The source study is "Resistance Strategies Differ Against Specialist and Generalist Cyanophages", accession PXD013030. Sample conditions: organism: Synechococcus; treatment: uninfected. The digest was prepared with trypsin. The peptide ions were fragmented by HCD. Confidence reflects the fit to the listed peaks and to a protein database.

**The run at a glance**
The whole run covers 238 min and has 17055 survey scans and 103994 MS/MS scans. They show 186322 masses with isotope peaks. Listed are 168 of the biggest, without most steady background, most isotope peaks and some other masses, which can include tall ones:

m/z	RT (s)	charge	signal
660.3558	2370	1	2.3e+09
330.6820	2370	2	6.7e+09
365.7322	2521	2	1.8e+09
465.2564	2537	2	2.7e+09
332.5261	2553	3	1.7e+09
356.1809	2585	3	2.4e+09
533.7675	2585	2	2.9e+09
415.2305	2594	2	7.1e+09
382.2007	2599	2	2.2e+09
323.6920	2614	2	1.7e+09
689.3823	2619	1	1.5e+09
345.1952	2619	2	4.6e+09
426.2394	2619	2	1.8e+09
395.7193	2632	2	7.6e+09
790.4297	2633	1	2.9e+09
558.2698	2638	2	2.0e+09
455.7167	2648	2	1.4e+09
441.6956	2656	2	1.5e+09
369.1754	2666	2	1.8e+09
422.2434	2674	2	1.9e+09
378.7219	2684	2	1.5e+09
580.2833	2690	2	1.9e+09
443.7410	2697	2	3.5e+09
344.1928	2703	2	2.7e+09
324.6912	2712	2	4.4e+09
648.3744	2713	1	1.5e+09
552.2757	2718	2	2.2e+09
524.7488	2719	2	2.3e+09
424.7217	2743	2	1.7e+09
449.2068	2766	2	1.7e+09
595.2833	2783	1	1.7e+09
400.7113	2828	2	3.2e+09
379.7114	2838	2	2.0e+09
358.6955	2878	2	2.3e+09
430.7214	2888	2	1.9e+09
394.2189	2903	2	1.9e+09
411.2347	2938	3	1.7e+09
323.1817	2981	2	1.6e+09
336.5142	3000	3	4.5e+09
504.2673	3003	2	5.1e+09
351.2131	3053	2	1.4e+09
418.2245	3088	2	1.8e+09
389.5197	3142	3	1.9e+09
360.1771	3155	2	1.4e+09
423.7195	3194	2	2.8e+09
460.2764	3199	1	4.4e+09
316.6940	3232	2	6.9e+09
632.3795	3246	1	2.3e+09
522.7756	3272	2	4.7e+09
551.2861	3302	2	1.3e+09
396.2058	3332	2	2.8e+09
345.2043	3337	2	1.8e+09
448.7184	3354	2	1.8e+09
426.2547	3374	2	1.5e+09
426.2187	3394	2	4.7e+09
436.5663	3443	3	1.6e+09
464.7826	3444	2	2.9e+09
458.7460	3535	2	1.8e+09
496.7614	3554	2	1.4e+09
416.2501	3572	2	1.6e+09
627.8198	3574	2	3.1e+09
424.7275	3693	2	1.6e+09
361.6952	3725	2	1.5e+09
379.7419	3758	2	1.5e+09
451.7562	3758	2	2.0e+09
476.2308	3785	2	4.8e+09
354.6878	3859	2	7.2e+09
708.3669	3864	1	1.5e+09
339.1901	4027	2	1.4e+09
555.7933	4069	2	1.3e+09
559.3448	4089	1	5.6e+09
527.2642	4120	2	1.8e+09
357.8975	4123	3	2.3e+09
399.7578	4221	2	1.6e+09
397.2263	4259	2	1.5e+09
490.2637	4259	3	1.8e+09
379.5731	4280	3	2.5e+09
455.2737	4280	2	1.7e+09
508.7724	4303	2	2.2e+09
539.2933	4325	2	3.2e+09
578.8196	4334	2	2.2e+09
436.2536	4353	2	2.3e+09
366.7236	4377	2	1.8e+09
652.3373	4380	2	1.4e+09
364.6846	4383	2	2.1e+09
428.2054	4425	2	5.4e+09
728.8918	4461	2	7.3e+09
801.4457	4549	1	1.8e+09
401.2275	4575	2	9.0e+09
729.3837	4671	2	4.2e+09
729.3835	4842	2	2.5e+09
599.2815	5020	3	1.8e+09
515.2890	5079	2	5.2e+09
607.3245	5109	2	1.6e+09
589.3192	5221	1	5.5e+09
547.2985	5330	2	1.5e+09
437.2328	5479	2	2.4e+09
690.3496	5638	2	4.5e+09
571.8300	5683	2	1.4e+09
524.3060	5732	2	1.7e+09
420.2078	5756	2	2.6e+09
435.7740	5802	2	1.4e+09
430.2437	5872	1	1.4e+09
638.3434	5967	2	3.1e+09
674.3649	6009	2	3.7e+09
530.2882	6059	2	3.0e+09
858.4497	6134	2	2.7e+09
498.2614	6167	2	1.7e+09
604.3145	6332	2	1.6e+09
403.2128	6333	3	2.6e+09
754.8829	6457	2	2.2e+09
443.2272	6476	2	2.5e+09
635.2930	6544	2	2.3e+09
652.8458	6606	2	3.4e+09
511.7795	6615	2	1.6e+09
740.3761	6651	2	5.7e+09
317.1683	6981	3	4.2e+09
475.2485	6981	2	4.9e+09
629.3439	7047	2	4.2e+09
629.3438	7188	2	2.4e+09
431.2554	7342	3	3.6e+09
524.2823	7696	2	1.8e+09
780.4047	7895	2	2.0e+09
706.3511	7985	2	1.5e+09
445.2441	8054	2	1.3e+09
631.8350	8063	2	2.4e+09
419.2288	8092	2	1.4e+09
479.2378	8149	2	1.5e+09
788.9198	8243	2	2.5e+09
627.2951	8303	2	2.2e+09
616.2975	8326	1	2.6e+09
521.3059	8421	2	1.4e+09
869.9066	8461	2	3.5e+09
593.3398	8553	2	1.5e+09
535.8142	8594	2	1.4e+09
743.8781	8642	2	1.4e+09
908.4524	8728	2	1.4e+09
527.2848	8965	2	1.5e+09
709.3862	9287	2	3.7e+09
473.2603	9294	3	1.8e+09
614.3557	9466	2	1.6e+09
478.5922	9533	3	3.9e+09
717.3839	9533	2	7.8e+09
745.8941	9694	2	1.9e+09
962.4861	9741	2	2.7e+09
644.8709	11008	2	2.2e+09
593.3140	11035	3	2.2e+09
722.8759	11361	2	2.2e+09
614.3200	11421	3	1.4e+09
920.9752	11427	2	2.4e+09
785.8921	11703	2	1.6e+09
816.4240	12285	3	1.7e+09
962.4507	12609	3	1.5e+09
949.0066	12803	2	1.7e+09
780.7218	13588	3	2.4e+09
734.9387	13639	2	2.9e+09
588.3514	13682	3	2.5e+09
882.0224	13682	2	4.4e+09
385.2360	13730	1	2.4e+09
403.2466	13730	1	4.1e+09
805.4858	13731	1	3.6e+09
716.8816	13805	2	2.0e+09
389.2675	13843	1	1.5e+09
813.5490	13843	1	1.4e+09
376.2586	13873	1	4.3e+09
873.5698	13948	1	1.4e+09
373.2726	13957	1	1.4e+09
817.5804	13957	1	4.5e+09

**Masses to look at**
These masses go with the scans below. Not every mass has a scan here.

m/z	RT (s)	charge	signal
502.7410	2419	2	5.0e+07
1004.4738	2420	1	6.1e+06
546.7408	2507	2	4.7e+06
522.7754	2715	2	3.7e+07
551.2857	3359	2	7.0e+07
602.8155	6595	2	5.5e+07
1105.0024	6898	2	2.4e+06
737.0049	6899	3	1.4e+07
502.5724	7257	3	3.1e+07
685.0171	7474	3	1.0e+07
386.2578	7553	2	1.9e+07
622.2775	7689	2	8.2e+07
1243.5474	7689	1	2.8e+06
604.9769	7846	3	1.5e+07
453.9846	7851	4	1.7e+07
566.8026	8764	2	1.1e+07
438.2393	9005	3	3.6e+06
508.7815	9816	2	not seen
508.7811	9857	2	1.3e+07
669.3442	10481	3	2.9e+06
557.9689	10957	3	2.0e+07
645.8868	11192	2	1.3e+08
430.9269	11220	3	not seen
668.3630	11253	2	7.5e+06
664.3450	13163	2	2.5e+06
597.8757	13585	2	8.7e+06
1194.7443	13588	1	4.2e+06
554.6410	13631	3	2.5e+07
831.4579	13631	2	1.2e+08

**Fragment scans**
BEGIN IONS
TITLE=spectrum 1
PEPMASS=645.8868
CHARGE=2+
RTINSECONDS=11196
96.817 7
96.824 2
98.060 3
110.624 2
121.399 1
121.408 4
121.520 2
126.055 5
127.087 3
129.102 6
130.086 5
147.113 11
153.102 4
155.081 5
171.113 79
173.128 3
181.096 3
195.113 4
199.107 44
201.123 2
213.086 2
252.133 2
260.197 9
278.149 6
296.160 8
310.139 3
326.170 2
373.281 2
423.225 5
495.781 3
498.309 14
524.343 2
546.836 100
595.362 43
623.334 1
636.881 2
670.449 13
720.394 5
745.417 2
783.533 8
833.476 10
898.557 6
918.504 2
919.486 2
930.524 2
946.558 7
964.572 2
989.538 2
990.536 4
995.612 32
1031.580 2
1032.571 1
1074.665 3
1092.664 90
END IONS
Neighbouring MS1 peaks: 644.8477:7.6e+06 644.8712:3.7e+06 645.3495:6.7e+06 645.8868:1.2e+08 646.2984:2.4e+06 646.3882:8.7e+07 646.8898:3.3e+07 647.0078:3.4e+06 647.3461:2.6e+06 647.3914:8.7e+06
Peak annotations:
- 546.836: y10++
- 1092.664: y10
- 171.113: a2
- 199.107: b2
- 595.362: y11++
- 995.612: y9
- 498.309: y9++
- 670.449: y6
- 147.113: y1
- 260.197: y2
- 783.533: y7
- 296.160: b3
- 898.557: y8
- 278.149: b3-H2O
- 129.102: y1-H2O
- 130.086: y1-NH3
- 423.225: internal PPDL
- 195.113: internal PP
- 173.128: internal SL-CO
- 181.096: b2-H2O
- 310.139: internal PPD
- 1031.580: b10
- 213.086: internal PD
- 636.881: precursor-H2O++
- 373.281: y3
- 524.343: internal PSLLL
- 326.170: internal PDL
- 201.123: internal SL
First choice: TPPPDLPSLLLK
Certainty: 0.99

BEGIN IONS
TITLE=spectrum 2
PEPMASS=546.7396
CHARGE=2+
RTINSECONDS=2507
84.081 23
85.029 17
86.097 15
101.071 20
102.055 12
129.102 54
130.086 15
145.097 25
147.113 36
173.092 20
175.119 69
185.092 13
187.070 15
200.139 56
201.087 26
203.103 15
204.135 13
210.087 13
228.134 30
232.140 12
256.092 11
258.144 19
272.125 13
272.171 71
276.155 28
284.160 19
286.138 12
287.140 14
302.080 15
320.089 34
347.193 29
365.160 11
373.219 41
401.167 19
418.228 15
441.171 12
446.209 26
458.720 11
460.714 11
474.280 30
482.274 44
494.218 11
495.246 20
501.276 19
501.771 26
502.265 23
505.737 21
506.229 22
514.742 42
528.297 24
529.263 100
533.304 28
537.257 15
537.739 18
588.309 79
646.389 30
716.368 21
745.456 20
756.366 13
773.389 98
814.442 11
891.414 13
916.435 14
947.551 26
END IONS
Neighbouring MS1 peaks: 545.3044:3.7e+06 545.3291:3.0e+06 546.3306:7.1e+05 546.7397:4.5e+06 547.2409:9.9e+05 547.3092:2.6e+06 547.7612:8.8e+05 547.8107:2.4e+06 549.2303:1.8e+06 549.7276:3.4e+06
Peak annotations:
- 773.389: y7
- 588.309: y5
- 272.171: y2
- 175.119: y1
- 514.742: precursor-CH4SO++
- 373.219: y3
- 320.089: b3
- 716.368: y6
- 101.071: imm. Q
- 501.276: y4
- 537.739: precursor-H2O++
- 302.080: b3-H2O
- 756.366: y7-NH3
- 441.171: b5-CH4SO
- 460.714: y8++
- 256.092: b3-CH4SO
First choice: DGM[Oxidation]GQSQTPR
Certainty: 0.99

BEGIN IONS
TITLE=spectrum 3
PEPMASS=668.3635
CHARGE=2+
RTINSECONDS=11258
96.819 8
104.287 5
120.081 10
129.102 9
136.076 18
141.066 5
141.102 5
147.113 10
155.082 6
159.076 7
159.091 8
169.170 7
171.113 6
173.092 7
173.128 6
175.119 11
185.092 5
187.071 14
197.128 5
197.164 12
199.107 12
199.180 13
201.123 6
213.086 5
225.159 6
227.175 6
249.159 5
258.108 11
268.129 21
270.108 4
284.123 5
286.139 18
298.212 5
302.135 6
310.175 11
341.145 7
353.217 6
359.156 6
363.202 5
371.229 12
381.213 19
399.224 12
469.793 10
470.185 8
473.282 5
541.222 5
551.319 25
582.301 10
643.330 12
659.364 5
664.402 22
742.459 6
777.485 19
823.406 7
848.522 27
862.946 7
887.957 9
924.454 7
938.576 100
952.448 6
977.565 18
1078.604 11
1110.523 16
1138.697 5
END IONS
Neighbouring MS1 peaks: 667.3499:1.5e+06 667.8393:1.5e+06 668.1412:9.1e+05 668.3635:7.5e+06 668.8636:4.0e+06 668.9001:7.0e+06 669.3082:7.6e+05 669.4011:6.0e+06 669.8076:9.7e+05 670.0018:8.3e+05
Peak annotations:
- 848.522: y8
- 551.319: y5
- 664.402: y6
- 777.485: y7
- 977.565: y9
- 136.076: imm. Y
- 187.071: b2
- 310.175: y2
- 1078.604: y10
- 258.108: b3
- 147.113: y1
- 129.102: y1-H2O
- 470.185: b5-H2O
- 341.145: b4-H2O
- 159.076: a2
- 359.156: b4
- 302.135: internal ATE
- 298.212: internal ALI
- 284.123: internal ATE-H2O
- 541.222: b6-H2O
First choice: ADATEALIGALYK
Certainty: 0.98
Another precursor seems to contribute: TPSIPVVVAGALGR, 2+, precursor 668.90. Ions: y1 175.119, b2 199.107, b3 286.139, b4 399.224, y5 473.282, y8 742.459, y10 938.576, y12 1138.697

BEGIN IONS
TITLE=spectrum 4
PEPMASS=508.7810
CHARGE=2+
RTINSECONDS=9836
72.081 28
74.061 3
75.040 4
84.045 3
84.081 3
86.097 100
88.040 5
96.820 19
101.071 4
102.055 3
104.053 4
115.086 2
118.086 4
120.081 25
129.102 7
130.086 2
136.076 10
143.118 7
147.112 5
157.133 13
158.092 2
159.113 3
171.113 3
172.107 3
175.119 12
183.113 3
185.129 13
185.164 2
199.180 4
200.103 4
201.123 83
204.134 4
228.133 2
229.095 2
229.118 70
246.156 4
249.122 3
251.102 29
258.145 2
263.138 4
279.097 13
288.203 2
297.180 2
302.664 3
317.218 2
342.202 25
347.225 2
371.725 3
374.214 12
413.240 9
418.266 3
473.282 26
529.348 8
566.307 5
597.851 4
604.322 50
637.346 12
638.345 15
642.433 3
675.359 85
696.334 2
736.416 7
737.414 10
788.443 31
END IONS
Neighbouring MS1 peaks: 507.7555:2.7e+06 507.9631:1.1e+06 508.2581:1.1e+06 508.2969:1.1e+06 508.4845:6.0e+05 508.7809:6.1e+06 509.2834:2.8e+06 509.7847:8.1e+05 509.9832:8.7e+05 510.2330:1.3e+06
Peak annotations:
- 86.097: imm. L/I
- 675.359: y6
- 201.123: a2
- 229.118: b2
- 604.322: y5
- 788.443: y7
- 72.081: imm. V
- 473.282: y4
- 342.202: b3
- 157.133: internal LA-CO
- 185.129: internal LA
- 175.119: y1
- 374.214: y3
- 413.240: b4
- 88.040: a1
- 101.071: imm. Q
- 104.053: imm. M
- 200.103: internal QA
- 246.156: y2
- 302.664: y5++
- 172.107: internal QA-CO
- 84.045: imm. Q-NH3
- 158.092: y1-NH3
- 228.133: internal VQ
First choice: DLLAMVQAR
Certainty: 0.99

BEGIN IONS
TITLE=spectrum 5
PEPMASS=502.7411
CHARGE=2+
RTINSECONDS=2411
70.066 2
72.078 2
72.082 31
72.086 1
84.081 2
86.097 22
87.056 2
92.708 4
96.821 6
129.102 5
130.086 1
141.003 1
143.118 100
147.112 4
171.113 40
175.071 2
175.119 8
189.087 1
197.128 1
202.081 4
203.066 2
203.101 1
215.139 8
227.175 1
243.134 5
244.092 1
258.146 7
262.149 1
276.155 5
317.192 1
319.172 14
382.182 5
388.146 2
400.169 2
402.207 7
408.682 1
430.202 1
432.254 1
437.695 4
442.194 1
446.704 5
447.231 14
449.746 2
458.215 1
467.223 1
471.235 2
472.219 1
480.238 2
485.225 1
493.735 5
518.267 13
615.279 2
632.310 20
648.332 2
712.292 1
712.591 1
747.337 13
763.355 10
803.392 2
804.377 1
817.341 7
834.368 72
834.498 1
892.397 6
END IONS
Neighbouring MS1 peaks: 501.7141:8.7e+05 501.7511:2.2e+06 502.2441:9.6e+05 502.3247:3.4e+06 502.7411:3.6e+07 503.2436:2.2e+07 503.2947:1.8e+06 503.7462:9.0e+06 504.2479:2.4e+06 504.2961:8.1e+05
Peak annotations:
- 143.118: a2
- 834.368: y8
- 171.113: b2
- 72.082: imm. V
- 632.310: y6
- 319.172: y3
- 447.231: y4
- 518.267: y5
- 747.337: y7
- 175.119: y1
- 258.146: b3
- 817.341: y8-NH3
- 493.735: precursor-H2O++
- 175.071: internal SD-CO
- 203.066: internal SD
- 87.056: imm. N
- 388.146: internal SDNA
- 615.279: y6-NH3
- 408.682: y8-H2O++
- 467.223: y9++
- 458.215: y9-H2O++
- 262.149: y2
- 430.202: y4-NH3
First choice: AVSDNAQGSR
Certainty: 0.99

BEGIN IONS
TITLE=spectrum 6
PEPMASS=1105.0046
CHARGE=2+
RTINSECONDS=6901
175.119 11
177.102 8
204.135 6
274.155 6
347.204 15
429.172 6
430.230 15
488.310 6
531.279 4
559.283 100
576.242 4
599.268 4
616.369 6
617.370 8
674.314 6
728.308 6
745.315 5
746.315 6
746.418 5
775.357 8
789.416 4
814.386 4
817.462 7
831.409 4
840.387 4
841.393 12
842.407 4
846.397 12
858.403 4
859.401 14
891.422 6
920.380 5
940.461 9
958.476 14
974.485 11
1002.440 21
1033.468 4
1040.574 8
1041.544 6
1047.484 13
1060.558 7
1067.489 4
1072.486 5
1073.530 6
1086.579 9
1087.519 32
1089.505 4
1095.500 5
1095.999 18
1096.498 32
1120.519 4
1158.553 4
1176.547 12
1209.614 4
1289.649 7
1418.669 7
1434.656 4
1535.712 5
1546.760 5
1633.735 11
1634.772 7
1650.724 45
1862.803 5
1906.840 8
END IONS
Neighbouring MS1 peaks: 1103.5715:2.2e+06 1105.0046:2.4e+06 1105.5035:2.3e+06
Peak annotations:
- 559.283: y5
- 1650.724: b15
- 1096.498: precursor-NH3++
- 1095.999: precursor-H2O++
- 347.204: y3
- 1047.484: y19++
- 846.397: y8
- 1176.547: y11
- 974.485: y9
- 175.119: y1
- 1633.735: y15
- 775.357: y7
- 1289.649: y12
- 1418.669: y13
- 429.172: b4
- 674.314: y6
- 1862.803: b17
- 1535.712: b14
- 1072.486: y10-NH3
- 920.380: b8
- 1546.760: y14
- 1033.468: b9
- 1089.505: y10
- 1434.656: b13
- 576.242: b5
- 1158.553: y11-H2O
First choice: DGQQFSQELSDKATDPDTAR
Certainty: 0.99

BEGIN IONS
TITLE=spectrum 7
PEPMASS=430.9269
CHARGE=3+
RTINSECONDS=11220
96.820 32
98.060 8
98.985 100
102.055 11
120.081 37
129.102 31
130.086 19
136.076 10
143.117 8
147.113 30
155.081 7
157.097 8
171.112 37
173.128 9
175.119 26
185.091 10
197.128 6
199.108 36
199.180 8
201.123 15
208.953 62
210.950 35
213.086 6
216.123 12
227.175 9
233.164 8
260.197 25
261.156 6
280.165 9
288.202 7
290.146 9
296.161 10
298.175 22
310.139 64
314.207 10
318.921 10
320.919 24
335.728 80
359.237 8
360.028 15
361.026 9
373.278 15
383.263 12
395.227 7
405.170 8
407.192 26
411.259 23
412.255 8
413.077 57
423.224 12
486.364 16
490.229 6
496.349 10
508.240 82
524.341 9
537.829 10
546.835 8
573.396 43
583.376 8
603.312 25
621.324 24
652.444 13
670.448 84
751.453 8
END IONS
The same neutral mass as scan 1, at another charge and at about the same time. Recurring here: scan 1's b2, b3, y1, y2, y3, y6 and y10++.
Peak annotations:
- 670.448: y6
- 508.240: b5
- 335.728: y6++
- 310.139: internal PPD
- 573.396: y5
- 171.112: a2
- 199.108: b2
- 129.102: y1-H2O
- 147.113: y1
- 407.192: internal PPPD
- 260.197: y2
- 603.312: b6-H2O
- 621.324: b6
- 411.259: internal LPSL
- 298.175: internal LPS
- 130.086: y1-NH3
- 486.364: y4
- 201.123: internal SL
- 373.278: y3
- 652.444: y6-H2O
- 423.224: internal PPDL
- 383.263: y7-H2O++
- 185.091: internal PS
- 314.207: internal SLL
- 296.161: b3
- 537.829: y10-H2O++
- 173.128: internal SL-CO
- 524.341: internal PSLLL
- 280.165: internal LPS-H2O
- 227.175: internal LL
- 157.097: internal PS-CO
- 546.835: y10++
- 199.180: internal LL-CO
- 213.086: internal PD
- 490.229: b5-H2O
First choice: TPPPDLPSLLLK
Certainty: 0.99

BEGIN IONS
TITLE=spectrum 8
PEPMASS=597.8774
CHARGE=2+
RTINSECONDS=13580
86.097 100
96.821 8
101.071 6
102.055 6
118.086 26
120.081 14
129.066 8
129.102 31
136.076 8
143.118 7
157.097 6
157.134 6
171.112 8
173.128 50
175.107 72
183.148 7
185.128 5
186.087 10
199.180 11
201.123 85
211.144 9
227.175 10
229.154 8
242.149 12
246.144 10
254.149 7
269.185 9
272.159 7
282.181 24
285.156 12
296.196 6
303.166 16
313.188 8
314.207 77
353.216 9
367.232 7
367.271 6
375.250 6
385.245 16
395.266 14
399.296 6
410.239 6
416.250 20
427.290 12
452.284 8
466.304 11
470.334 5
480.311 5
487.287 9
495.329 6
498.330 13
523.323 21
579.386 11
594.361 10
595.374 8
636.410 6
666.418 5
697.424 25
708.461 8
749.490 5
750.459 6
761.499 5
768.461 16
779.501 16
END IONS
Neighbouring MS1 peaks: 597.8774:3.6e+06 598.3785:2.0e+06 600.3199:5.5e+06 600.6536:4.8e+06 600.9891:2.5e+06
Peak annotations:
- 86.097: imm. L/I
- 201.123: b2
- 314.207: b3
- 175.107: y2
- 173.128: a2
- 118.086: y1
- 697.424: y8
- 282.181: internal IAP
- 523.323: internal PLALGA
- 416.250: y5
- 779.501: b8
- 303.166: y4
- 768.461: y9
- 395.266: internal LIAP
- 498.330: b5
- 427.290: b4
- 242.149: internal ALG
- 285.156: y4-H2O
- 199.180: internal LL-CO
- 246.144: y3
- 227.175: internal LL
- 186.087: internal GAG
- 211.144: internal PL
- 353.216: internal APLA
- 487.287: y6
- 171.112: internal LG
- 708.461: b7
- 313.188: internal ALGA
- 129.066: internal GA
- 452.284: internal PLALG
- 183.148: internal PL-CO
- 143.118: internal LG-CO
- 157.134: internal IA-CO
- 101.071: internal GA-CO
- 296.196: b3-H2O
- 157.097: y2-H2O
- 399.296: a4
- 470.334: a5
- 185.128: internal IA
First choice: SLLIAPLALGAGV
Certainty: 0.99

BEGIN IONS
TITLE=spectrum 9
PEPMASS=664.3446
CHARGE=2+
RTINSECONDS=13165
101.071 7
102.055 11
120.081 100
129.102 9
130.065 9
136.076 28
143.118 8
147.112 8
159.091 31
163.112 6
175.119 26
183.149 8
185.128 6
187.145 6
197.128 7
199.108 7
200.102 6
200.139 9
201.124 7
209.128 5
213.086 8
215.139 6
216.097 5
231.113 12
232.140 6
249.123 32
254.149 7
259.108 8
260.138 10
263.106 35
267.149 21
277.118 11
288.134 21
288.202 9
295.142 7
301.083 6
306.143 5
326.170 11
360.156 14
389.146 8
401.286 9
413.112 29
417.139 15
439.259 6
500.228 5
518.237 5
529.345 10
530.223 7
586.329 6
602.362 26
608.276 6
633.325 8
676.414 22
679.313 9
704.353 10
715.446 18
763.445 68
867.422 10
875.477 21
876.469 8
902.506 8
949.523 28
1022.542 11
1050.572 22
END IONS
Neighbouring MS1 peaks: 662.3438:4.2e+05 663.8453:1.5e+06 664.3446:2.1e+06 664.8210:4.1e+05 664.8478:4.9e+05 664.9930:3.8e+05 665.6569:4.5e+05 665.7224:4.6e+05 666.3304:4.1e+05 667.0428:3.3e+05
Peak annotations:
- 120.081: imm. F
- 602.362: y6
- 175.119: y1
- 288.134: b3-H2O
- 875.477: y8
- 715.446: y7
- 1022.542: y9
- 232.140: y2
- 306.143: b3
First choice: ASFFC[Carbamidomethyl]IGSLLGR
Certainty: 0.99

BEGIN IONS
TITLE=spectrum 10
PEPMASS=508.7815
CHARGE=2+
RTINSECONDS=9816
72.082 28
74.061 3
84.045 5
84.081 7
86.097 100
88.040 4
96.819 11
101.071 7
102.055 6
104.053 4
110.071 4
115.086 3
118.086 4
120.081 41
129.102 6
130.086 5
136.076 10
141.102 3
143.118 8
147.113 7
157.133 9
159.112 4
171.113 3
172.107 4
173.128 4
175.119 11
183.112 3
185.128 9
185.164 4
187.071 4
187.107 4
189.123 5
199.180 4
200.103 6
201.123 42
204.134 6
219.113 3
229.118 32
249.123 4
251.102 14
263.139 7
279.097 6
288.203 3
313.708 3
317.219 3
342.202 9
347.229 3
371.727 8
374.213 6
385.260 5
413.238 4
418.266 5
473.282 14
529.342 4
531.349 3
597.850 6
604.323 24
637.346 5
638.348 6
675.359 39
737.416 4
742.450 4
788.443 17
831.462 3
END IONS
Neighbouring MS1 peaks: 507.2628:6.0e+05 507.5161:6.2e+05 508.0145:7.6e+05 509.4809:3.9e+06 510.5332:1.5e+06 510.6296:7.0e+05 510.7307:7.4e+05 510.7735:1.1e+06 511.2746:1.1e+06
The same precursor as scan 4 and at about the same time. Shared peaks include scan 4's b3, b4, y1, y3, y4, y5, y6 and y7.
Peak annotations:
- 86.097: imm. L/I
- 201.123: a2
- 675.359: y6
- 229.118: b2
- 72.082: imm. V
- 604.323: y5
- 788.443: y7
- 473.282: y4
- 175.119: y1
- 342.202: b3
- 185.128: internal LA
- 157.133: internal LA-CO
- 101.071: imm. Q
- 374.213: y3
- 200.103: internal QA
- 84.045: imm. Q-NH3
- 413.238: b4
- 104.053: imm. M
- 88.040: a1
- 172.107: internal QA-CO
First choice: DLLAMVQAR
Certainty: 0.99

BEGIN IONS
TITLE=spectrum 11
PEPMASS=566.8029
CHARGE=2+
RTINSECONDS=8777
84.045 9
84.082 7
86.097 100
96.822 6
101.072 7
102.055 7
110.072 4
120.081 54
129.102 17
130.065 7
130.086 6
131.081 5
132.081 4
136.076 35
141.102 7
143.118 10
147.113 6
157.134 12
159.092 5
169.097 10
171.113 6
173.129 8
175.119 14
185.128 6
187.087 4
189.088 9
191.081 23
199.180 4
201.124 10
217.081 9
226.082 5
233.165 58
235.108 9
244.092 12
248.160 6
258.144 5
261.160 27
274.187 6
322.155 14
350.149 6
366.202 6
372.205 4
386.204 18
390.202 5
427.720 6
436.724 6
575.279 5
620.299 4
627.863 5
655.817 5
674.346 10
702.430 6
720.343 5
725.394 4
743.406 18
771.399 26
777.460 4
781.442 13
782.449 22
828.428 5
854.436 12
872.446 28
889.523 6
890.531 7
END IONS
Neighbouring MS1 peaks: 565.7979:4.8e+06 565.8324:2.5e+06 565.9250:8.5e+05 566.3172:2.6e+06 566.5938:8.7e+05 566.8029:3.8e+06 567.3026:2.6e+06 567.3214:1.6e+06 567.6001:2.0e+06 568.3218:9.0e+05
Peak annotations:
- 86.097: imm. L/I
- 233.165: a2
- 120.081: imm. F
- 872.446: y8
- 261.160: b2
- 771.399: y7
- 386.204: y7++
- 175.119: y1
- 854.436: y8-H2O
- 674.346: y6
- 427.720: y8-H2O++
- 436.724: y8++
- 274.187: y2
First choice: FITPGDLS[Formyl]VR
Certainty: 0.55
Could also be: FIT[Formyl]PGDLSVR - 0.30; none of these - 0.15

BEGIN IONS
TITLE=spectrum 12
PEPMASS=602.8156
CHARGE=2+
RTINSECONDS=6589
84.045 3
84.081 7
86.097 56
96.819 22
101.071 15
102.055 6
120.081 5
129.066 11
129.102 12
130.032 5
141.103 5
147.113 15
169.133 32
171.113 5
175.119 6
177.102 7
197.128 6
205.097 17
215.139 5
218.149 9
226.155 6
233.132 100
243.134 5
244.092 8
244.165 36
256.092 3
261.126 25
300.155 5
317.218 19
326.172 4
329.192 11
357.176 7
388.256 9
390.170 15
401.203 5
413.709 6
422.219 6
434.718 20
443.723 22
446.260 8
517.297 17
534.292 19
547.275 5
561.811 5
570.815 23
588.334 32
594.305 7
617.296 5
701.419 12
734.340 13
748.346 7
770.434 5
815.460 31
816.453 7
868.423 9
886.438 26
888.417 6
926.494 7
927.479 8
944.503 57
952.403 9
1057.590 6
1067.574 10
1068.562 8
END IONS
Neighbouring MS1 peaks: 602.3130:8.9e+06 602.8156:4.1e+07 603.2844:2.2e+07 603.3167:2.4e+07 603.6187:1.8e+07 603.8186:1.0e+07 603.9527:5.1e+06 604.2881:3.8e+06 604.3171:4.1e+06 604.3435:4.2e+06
Peak annotations:
- 233.132: a2
- 944.503: y9
- 86.097: imm. L/I
- 588.334: y6
- 815.460: y8
- 261.126: b2
- 570.815: precursor-CH4SO++
- 317.218: y3
- 517.297: y5
- 390.170: b3
- 147.113: y1
- 701.419: y7
- 129.102: y1-H2O
- 446.260: y4
- 927.479: y9-NH3
- 594.305: precursor-NH3++
- 357.176: internal IEN
- 926.494: y9-H2O
- 84.081: imm. K-NH3
- 1057.590: y10
- 888.417: b8
- 102.055: imm. E
- 197.128: b2-CH4SO
- 243.134: internal IE
- 300.155: internal EGL
- 617.296: b5
- 171.113: internal GL
- 215.139: internal IE-CO
- 326.172: b3-CH4SO
- 84.045: imm. E-H2O
First choice: M[Oxidation]IENLAAEGLK
Certainty: 0.99
Another precursor seems to contribute: GADTGLEIVGM[Oxidation]NSTSDPK, 3+, precursor 603.28. Ions: b2 129.066, b3 244.092, y2 244.165, y5 547.275, y7 748.346, y9 952.403

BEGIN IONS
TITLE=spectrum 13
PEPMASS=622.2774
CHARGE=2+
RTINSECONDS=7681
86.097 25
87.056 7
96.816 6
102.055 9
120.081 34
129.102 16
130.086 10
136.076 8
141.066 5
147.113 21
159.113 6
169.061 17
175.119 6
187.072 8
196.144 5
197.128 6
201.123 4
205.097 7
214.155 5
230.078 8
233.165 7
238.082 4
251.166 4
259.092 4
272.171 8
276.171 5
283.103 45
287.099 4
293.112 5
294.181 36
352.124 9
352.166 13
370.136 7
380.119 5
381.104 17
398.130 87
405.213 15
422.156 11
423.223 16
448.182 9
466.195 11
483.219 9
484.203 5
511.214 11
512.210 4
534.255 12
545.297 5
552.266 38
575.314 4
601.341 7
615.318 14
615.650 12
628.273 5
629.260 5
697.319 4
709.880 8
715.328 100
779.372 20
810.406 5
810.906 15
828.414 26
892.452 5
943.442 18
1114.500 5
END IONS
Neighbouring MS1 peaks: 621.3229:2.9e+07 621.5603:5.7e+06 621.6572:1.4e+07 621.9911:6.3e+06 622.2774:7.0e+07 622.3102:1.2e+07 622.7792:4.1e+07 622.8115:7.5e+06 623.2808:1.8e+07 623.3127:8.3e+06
Peak annotations:
- 715.328: y5
- 398.130: b4-H2O
- 283.103: b3-H2O
- 552.266: y4
- 294.181: y2
- 120.081: imm. F
- 828.414: y6
- 86.097: imm. L/I
- 147.113: y1
- 943.442: y7
- 169.061: b2-H2O
- 129.102: y1-H2O
- 423.223: y3
- 405.213: y3-H2O
- 534.255: y4-H2O
- 511.214: b5-H2O
- 422.156: internal YEE
- 130.086: y1-NH3
- 102.055: a1
- 136.076: imm. Y
- 230.078: internal ND
- 187.072: b2
- 87.056: imm. N
- 293.112: internal YE
- 810.406: y6-H2O
- 1114.500: y9
- 276.171: y2-H2O
- 287.099: internal GND
- 697.319: y5-H2O
- 259.092: internal EE
First choice: EGNDLYEEFK
Certainty: 0.99

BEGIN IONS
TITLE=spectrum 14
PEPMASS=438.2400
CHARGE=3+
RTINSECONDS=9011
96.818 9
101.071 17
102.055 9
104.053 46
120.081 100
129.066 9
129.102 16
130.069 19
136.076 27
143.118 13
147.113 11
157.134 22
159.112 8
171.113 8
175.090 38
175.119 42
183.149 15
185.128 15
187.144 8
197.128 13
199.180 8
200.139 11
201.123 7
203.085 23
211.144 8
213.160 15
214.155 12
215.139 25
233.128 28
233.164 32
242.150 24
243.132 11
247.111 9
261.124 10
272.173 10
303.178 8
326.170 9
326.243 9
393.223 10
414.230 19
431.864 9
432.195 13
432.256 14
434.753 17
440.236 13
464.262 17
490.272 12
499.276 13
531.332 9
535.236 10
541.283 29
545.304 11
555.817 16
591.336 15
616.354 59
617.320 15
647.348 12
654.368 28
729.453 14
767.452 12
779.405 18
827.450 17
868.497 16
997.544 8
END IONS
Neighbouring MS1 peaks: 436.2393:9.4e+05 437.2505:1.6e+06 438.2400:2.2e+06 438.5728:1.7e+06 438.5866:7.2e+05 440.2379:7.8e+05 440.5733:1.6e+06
Peak annotations:
- 104.053: imm. M
- 175.119: y1
- 175.090: a2
- 541.283: y4
- 654.368: y5
- 203.085: b2
- 101.071: imm. Q
- 434.753: y7++
- 555.817: y9++
- 868.497: y7
- 591.336: y10++
- 440.236: y3
- 499.276: y8++
- 490.272: y8-H2O++
- 767.452: y6
- 102.055: imm. E
- 303.178: y2
- 997.544: y8
First choice: MALETLLTHQR
Certainty: 0.99

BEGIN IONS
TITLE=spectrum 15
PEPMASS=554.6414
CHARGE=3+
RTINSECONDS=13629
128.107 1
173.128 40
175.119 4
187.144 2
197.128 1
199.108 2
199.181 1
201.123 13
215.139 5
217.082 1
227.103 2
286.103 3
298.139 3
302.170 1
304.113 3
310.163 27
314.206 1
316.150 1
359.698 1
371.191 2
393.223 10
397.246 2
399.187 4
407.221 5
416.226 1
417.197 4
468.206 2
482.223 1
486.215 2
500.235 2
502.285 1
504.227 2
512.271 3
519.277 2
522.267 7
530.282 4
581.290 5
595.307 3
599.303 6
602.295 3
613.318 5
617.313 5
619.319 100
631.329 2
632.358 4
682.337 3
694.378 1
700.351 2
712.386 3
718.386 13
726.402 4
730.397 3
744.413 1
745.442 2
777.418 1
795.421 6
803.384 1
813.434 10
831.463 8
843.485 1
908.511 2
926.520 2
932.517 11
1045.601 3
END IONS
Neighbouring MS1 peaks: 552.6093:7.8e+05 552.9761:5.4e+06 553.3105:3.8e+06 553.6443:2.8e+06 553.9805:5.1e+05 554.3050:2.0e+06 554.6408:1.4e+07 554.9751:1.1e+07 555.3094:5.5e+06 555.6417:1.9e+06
Peak annotations:
- 619.319: y5
- 173.128: a2
- 310.163: y5++
- 201.123: b2
- 718.386: y6
- 932.517: y8
- 393.223: y3
- 813.434: b8-H2O
- 831.463: y7
- 522.267: y4
- 599.303: b6-H2O
- 215.139: internal IT
- 617.313: b6
- 399.187: b4-H2O
- 417.197: b4
- 175.119: y1
- 602.295: y5-NH3
- 1045.601: y9
- 712.386: b7-H2O
- 730.397: b7
- 304.113: internal TDS
- 298.139: internal PEA
- 286.103: internal TDS-H2O
- 187.144: internal IT-CO
- 227.103: internal PE
- 199.108: internal PE-CO
- 926.520: b9-H2O
- 504.227: b5
- 486.215: b5-H2O
- 217.082: internal TD
- 197.128: internal VP
- 314.206: internal SLI
- 359.698: y6++
- 316.150: internal DSL
- 302.170: b3
First choice: SITDSLITLVPEAFR
Certainty: 0.99

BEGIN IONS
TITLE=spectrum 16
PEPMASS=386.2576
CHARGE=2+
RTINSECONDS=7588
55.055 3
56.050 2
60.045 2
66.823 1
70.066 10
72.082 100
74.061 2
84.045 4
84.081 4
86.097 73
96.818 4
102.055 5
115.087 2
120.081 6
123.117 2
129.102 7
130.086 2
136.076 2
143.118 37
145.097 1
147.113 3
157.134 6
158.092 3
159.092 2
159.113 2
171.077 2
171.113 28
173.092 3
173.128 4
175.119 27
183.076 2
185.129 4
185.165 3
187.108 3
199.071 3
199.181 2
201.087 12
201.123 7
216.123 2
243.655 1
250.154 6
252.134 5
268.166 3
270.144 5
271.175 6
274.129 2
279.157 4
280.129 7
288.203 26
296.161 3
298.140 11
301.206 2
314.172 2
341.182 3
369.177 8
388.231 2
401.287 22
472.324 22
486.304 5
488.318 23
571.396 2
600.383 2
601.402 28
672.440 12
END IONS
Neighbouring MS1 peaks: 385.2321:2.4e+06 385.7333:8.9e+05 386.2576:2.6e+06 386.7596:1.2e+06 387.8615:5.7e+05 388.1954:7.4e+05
Peak annotations:
- 72.082: imm. V
- 86.097: imm. L/I
- 143.118: a2
- 601.402: y5
- 171.113: b2
- 175.119: y1
- 288.203: y2
- 488.318: y4
- 401.287: y3
- 672.440: y6
- 201.123: internal LS
- 157.134: internal AL-CO
- 271.175: y2-NH3
- 185.129: internal AL
- 173.128: internal LS-CO
- 158.092: y1-NH3
- 301.206: y5++
- 60.045: imm. S
First choice: VALSLLR
Certainty: 0.99

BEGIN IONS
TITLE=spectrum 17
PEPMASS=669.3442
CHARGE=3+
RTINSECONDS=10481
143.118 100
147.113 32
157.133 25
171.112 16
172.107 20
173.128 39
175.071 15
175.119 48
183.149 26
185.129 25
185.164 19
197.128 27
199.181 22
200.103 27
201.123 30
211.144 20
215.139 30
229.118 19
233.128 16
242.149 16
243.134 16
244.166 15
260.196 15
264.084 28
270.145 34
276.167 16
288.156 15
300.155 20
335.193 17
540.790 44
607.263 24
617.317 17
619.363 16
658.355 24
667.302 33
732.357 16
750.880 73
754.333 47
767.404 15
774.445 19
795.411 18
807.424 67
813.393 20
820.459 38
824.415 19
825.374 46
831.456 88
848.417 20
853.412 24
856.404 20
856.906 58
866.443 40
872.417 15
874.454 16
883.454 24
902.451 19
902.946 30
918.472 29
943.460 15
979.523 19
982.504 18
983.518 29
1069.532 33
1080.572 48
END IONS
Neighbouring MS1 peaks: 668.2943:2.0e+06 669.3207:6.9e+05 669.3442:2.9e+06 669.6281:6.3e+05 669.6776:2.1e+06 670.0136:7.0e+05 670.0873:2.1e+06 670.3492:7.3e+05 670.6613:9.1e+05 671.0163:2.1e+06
Peak annotations:
- 143.118: a1
- 1069.532: y9
- 147.113: y1
- 813.393: y14++
- 824.415: b7
- 982.504: y8
- 335.193: y3
- 171.112: b1
First choice: [Carbamidomethyl]-IPLADEQISSFYHITSK
Certainty: 0.40
Could also be: none of these - 0.60

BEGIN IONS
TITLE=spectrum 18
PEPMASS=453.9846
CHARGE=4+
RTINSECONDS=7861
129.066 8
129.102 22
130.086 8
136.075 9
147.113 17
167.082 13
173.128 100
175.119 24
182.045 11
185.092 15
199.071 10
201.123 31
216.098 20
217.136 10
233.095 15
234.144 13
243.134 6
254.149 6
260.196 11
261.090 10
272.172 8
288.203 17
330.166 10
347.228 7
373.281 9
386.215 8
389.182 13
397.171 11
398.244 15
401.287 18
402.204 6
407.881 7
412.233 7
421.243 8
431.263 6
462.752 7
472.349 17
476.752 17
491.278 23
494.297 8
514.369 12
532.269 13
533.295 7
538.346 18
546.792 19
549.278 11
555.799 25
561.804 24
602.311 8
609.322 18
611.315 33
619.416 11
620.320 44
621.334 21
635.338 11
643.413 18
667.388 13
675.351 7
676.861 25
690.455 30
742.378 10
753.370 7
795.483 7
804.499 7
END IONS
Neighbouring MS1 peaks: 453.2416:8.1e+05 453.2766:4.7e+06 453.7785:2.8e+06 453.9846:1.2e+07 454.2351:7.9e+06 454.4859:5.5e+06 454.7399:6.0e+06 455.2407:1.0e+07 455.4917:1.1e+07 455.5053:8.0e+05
Peak annotations:
- 173.128: a2
- 620.320: y10++
- 611.315: y10-H2O++
- 201.123: b2
- 676.861: y11++
- 555.799: y9++
- 175.119: y1
- 491.278: y8++
- 546.792: y9-H2O++
- 401.287: y3
- 538.346: y4
- 288.203: y2
- 398.244: y6++
- 233.095: internal EM-CO
- 667.388: y5
- 330.166: b3
- 742.378: y12++
- 261.090: internal EM
- 795.483: y6
- 243.134: internal IE
First choice: TVEMIEEADKEHLIR
Certainty: 0.99

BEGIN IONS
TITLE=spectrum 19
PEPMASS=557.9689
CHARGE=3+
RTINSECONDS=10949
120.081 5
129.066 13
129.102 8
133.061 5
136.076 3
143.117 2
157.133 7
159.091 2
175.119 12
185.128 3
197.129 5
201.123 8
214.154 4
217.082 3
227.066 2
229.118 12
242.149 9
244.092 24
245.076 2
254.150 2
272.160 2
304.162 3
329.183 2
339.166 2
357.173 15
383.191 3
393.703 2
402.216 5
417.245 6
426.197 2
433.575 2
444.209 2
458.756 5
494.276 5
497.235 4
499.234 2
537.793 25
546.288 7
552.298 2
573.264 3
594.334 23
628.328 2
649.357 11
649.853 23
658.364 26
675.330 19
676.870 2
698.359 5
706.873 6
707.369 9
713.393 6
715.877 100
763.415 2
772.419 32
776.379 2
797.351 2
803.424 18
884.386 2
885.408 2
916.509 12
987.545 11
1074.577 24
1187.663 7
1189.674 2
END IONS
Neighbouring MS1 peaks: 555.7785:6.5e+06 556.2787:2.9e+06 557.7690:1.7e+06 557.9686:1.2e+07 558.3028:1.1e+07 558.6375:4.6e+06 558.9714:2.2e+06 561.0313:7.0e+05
Peak annotations:
- 715.877: y12++
- 772.419: y13++
- 658.364: y11++
- 537.793: y9++
- 1074.577: y9
- 244.092: internal DQ
- 594.334: y10++
- 649.853: y11-NH3++
- 675.330: y5
- 803.424: y6
- 357.173: b4
- 129.066: b2
- 916.509: y7
- 229.118: internal ID
- 175.119: y1
- 649.357: y11-H2O++
- 987.545: y8
- 242.149: b3
- 707.369: y12-NH3++
- 201.123: internal LS
- 546.288: y4
- 157.133: internal AI-CO
- 1187.663: y10
- 706.873: y12-H2O++
- 417.245: y3
- 494.276: y8++
- 402.216: y6++
- 458.756: y7++
- 214.154: a3
- 304.162: y2
- 185.128: internal AI
- 628.328: b12++
- 763.415: y13-H2O++
- 444.209: internal DQLS
- 339.166: b4-H2O
- 329.183: a4
- 552.298: precursor-NH3+++
- 272.160: internal LSA
- 393.703: y6-NH3++
- 254.150: internal LSA-H2O
First choice: GAIDQLSALKEEIER
Certainty: 0.99

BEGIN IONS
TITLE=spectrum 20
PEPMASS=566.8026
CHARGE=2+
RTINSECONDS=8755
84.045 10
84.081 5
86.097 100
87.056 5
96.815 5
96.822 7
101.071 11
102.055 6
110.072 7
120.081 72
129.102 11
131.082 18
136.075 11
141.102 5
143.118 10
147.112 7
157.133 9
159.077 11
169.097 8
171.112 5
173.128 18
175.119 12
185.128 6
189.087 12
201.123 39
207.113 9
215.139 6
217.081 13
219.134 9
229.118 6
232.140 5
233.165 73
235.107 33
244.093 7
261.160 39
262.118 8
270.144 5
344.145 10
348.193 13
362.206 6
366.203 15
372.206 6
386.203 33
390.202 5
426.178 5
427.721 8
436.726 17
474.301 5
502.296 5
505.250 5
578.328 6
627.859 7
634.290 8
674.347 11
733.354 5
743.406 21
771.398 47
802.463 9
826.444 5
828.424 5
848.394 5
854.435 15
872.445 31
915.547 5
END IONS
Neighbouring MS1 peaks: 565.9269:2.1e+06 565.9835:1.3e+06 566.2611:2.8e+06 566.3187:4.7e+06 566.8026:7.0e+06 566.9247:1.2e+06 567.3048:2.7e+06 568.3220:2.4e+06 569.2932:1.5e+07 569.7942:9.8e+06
Peak annotations:
- 86.097: imm. L/I
- 233.165: a2
- 120.081: imm. F
- 771.398: y7
- 201.123: internal DL-CO
- 261.160: b2
- 386.203: y7++
- 872.445: y8
- 436.726: y8++
- 854.435: y8-H2O
- 175.119: y1
- 674.347: y6
- 344.145: internal DLS[Formyl]
- 427.721: y8-H2O++
- 362.206: b3
- 229.118: internal DL
- 215.139: internal IT
- 502.296: y4
First choice: FITPGDLS[Formyl]VR
Certainty: 0.85
Could also be: none of these - 0.15

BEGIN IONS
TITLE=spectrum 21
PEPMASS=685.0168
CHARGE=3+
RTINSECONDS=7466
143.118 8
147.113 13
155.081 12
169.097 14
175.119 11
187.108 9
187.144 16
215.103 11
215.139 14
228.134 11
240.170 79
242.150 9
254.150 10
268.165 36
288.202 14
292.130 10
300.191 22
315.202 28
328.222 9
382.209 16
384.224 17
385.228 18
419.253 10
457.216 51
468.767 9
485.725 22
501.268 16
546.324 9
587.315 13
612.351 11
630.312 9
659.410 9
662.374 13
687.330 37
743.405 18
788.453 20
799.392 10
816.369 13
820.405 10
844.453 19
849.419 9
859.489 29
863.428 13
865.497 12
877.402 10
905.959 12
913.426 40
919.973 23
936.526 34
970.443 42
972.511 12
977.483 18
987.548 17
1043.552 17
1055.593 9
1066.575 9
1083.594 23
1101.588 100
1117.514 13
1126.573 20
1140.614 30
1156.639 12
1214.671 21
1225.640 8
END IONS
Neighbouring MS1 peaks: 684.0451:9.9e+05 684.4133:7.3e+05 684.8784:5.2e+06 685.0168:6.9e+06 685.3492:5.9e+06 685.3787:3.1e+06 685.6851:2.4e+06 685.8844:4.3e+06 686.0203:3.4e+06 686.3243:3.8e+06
Peak annotations:
- 457.216: y9++
- 970.443: y10
- 913.426: y9
- 687.330: y7
- 936.526: b9
- 1140.614: b11
- 315.202: y3
- 1083.594: b10
- 919.973: y18++
- 300.191: a3
- 485.725: y10++
- 977.483: y19++
- 501.268: y5
- 169.097: internal PA
- 147.113: y1
- 816.369: y8
- 863.428: y17++
- 1117.514: y11
- 155.081: internal PG
- 865.497: b8
- 612.351: b5
- 215.103: b2
- 228.134: internal GVA
- 254.150: internal PGV
- 799.392: y16++
- 468.767: b9++
- 242.150: internal LQ
- 1055.593: a10
- 1066.575: b10-NH3
- 187.108: a2
- 630.312: y6
First choice: VDLQRPGVAFGPEGEGEPAK
Certainty: 0.99
Another precursor seems to contribute: TILAQTGVSPDIR, 2+, precursor 685.89. Ions: y1 175.119, b2 215.139, y2 288.202, b3 328.222, y5 587.315, y7 743.405, y8 844.453, y9 972.511, y10 1043.552

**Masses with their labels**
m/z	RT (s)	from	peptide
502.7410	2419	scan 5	AVSDNAQGSR
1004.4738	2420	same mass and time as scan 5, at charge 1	AVSDNAQGSR
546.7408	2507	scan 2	DGM[Oxidation]GQSQTPR
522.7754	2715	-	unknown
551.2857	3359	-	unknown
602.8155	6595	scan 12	M[Oxidation]IENLAAEGLK
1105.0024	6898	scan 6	DGQQFSQELSDKATDPDTAR
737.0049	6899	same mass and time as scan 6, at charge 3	DGQQFSQELSDKATDPDTAR
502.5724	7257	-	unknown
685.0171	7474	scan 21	VDLQRPGVAFGPEGEGEPAK
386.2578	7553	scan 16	VALSLLR
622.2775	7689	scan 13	EGNDLYEEFK
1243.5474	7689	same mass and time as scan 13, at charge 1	EGNDLYEEFK
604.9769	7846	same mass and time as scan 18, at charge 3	TVEMIEEADKEHLIR
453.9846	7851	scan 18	TVEMIEEADKEHLIR
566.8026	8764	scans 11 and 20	FITPGDLS[Formyl]VR
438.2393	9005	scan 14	MALETLLTHQR
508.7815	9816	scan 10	DLLAMVQAR
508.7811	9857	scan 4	DLLAMVQAR
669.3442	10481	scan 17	[Carbamidomethyl]-IPLADEQISSFYHITSK (only a guess)
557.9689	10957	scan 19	GAIDQLSALKEEIER
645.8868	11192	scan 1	TPPPDLPSLLLK
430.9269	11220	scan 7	TPPPDLPSLLLK
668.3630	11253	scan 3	ADATEALIGALYK
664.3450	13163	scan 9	ASFFC[Carbamidomethyl]IGSLLGR
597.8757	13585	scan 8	SLLIAPLALGAGV
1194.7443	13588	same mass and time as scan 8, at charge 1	SLLIAPLALGAGV
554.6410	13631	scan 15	SITDSLITLVPEAFR
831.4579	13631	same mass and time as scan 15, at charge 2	SITDSLITLVPEAFR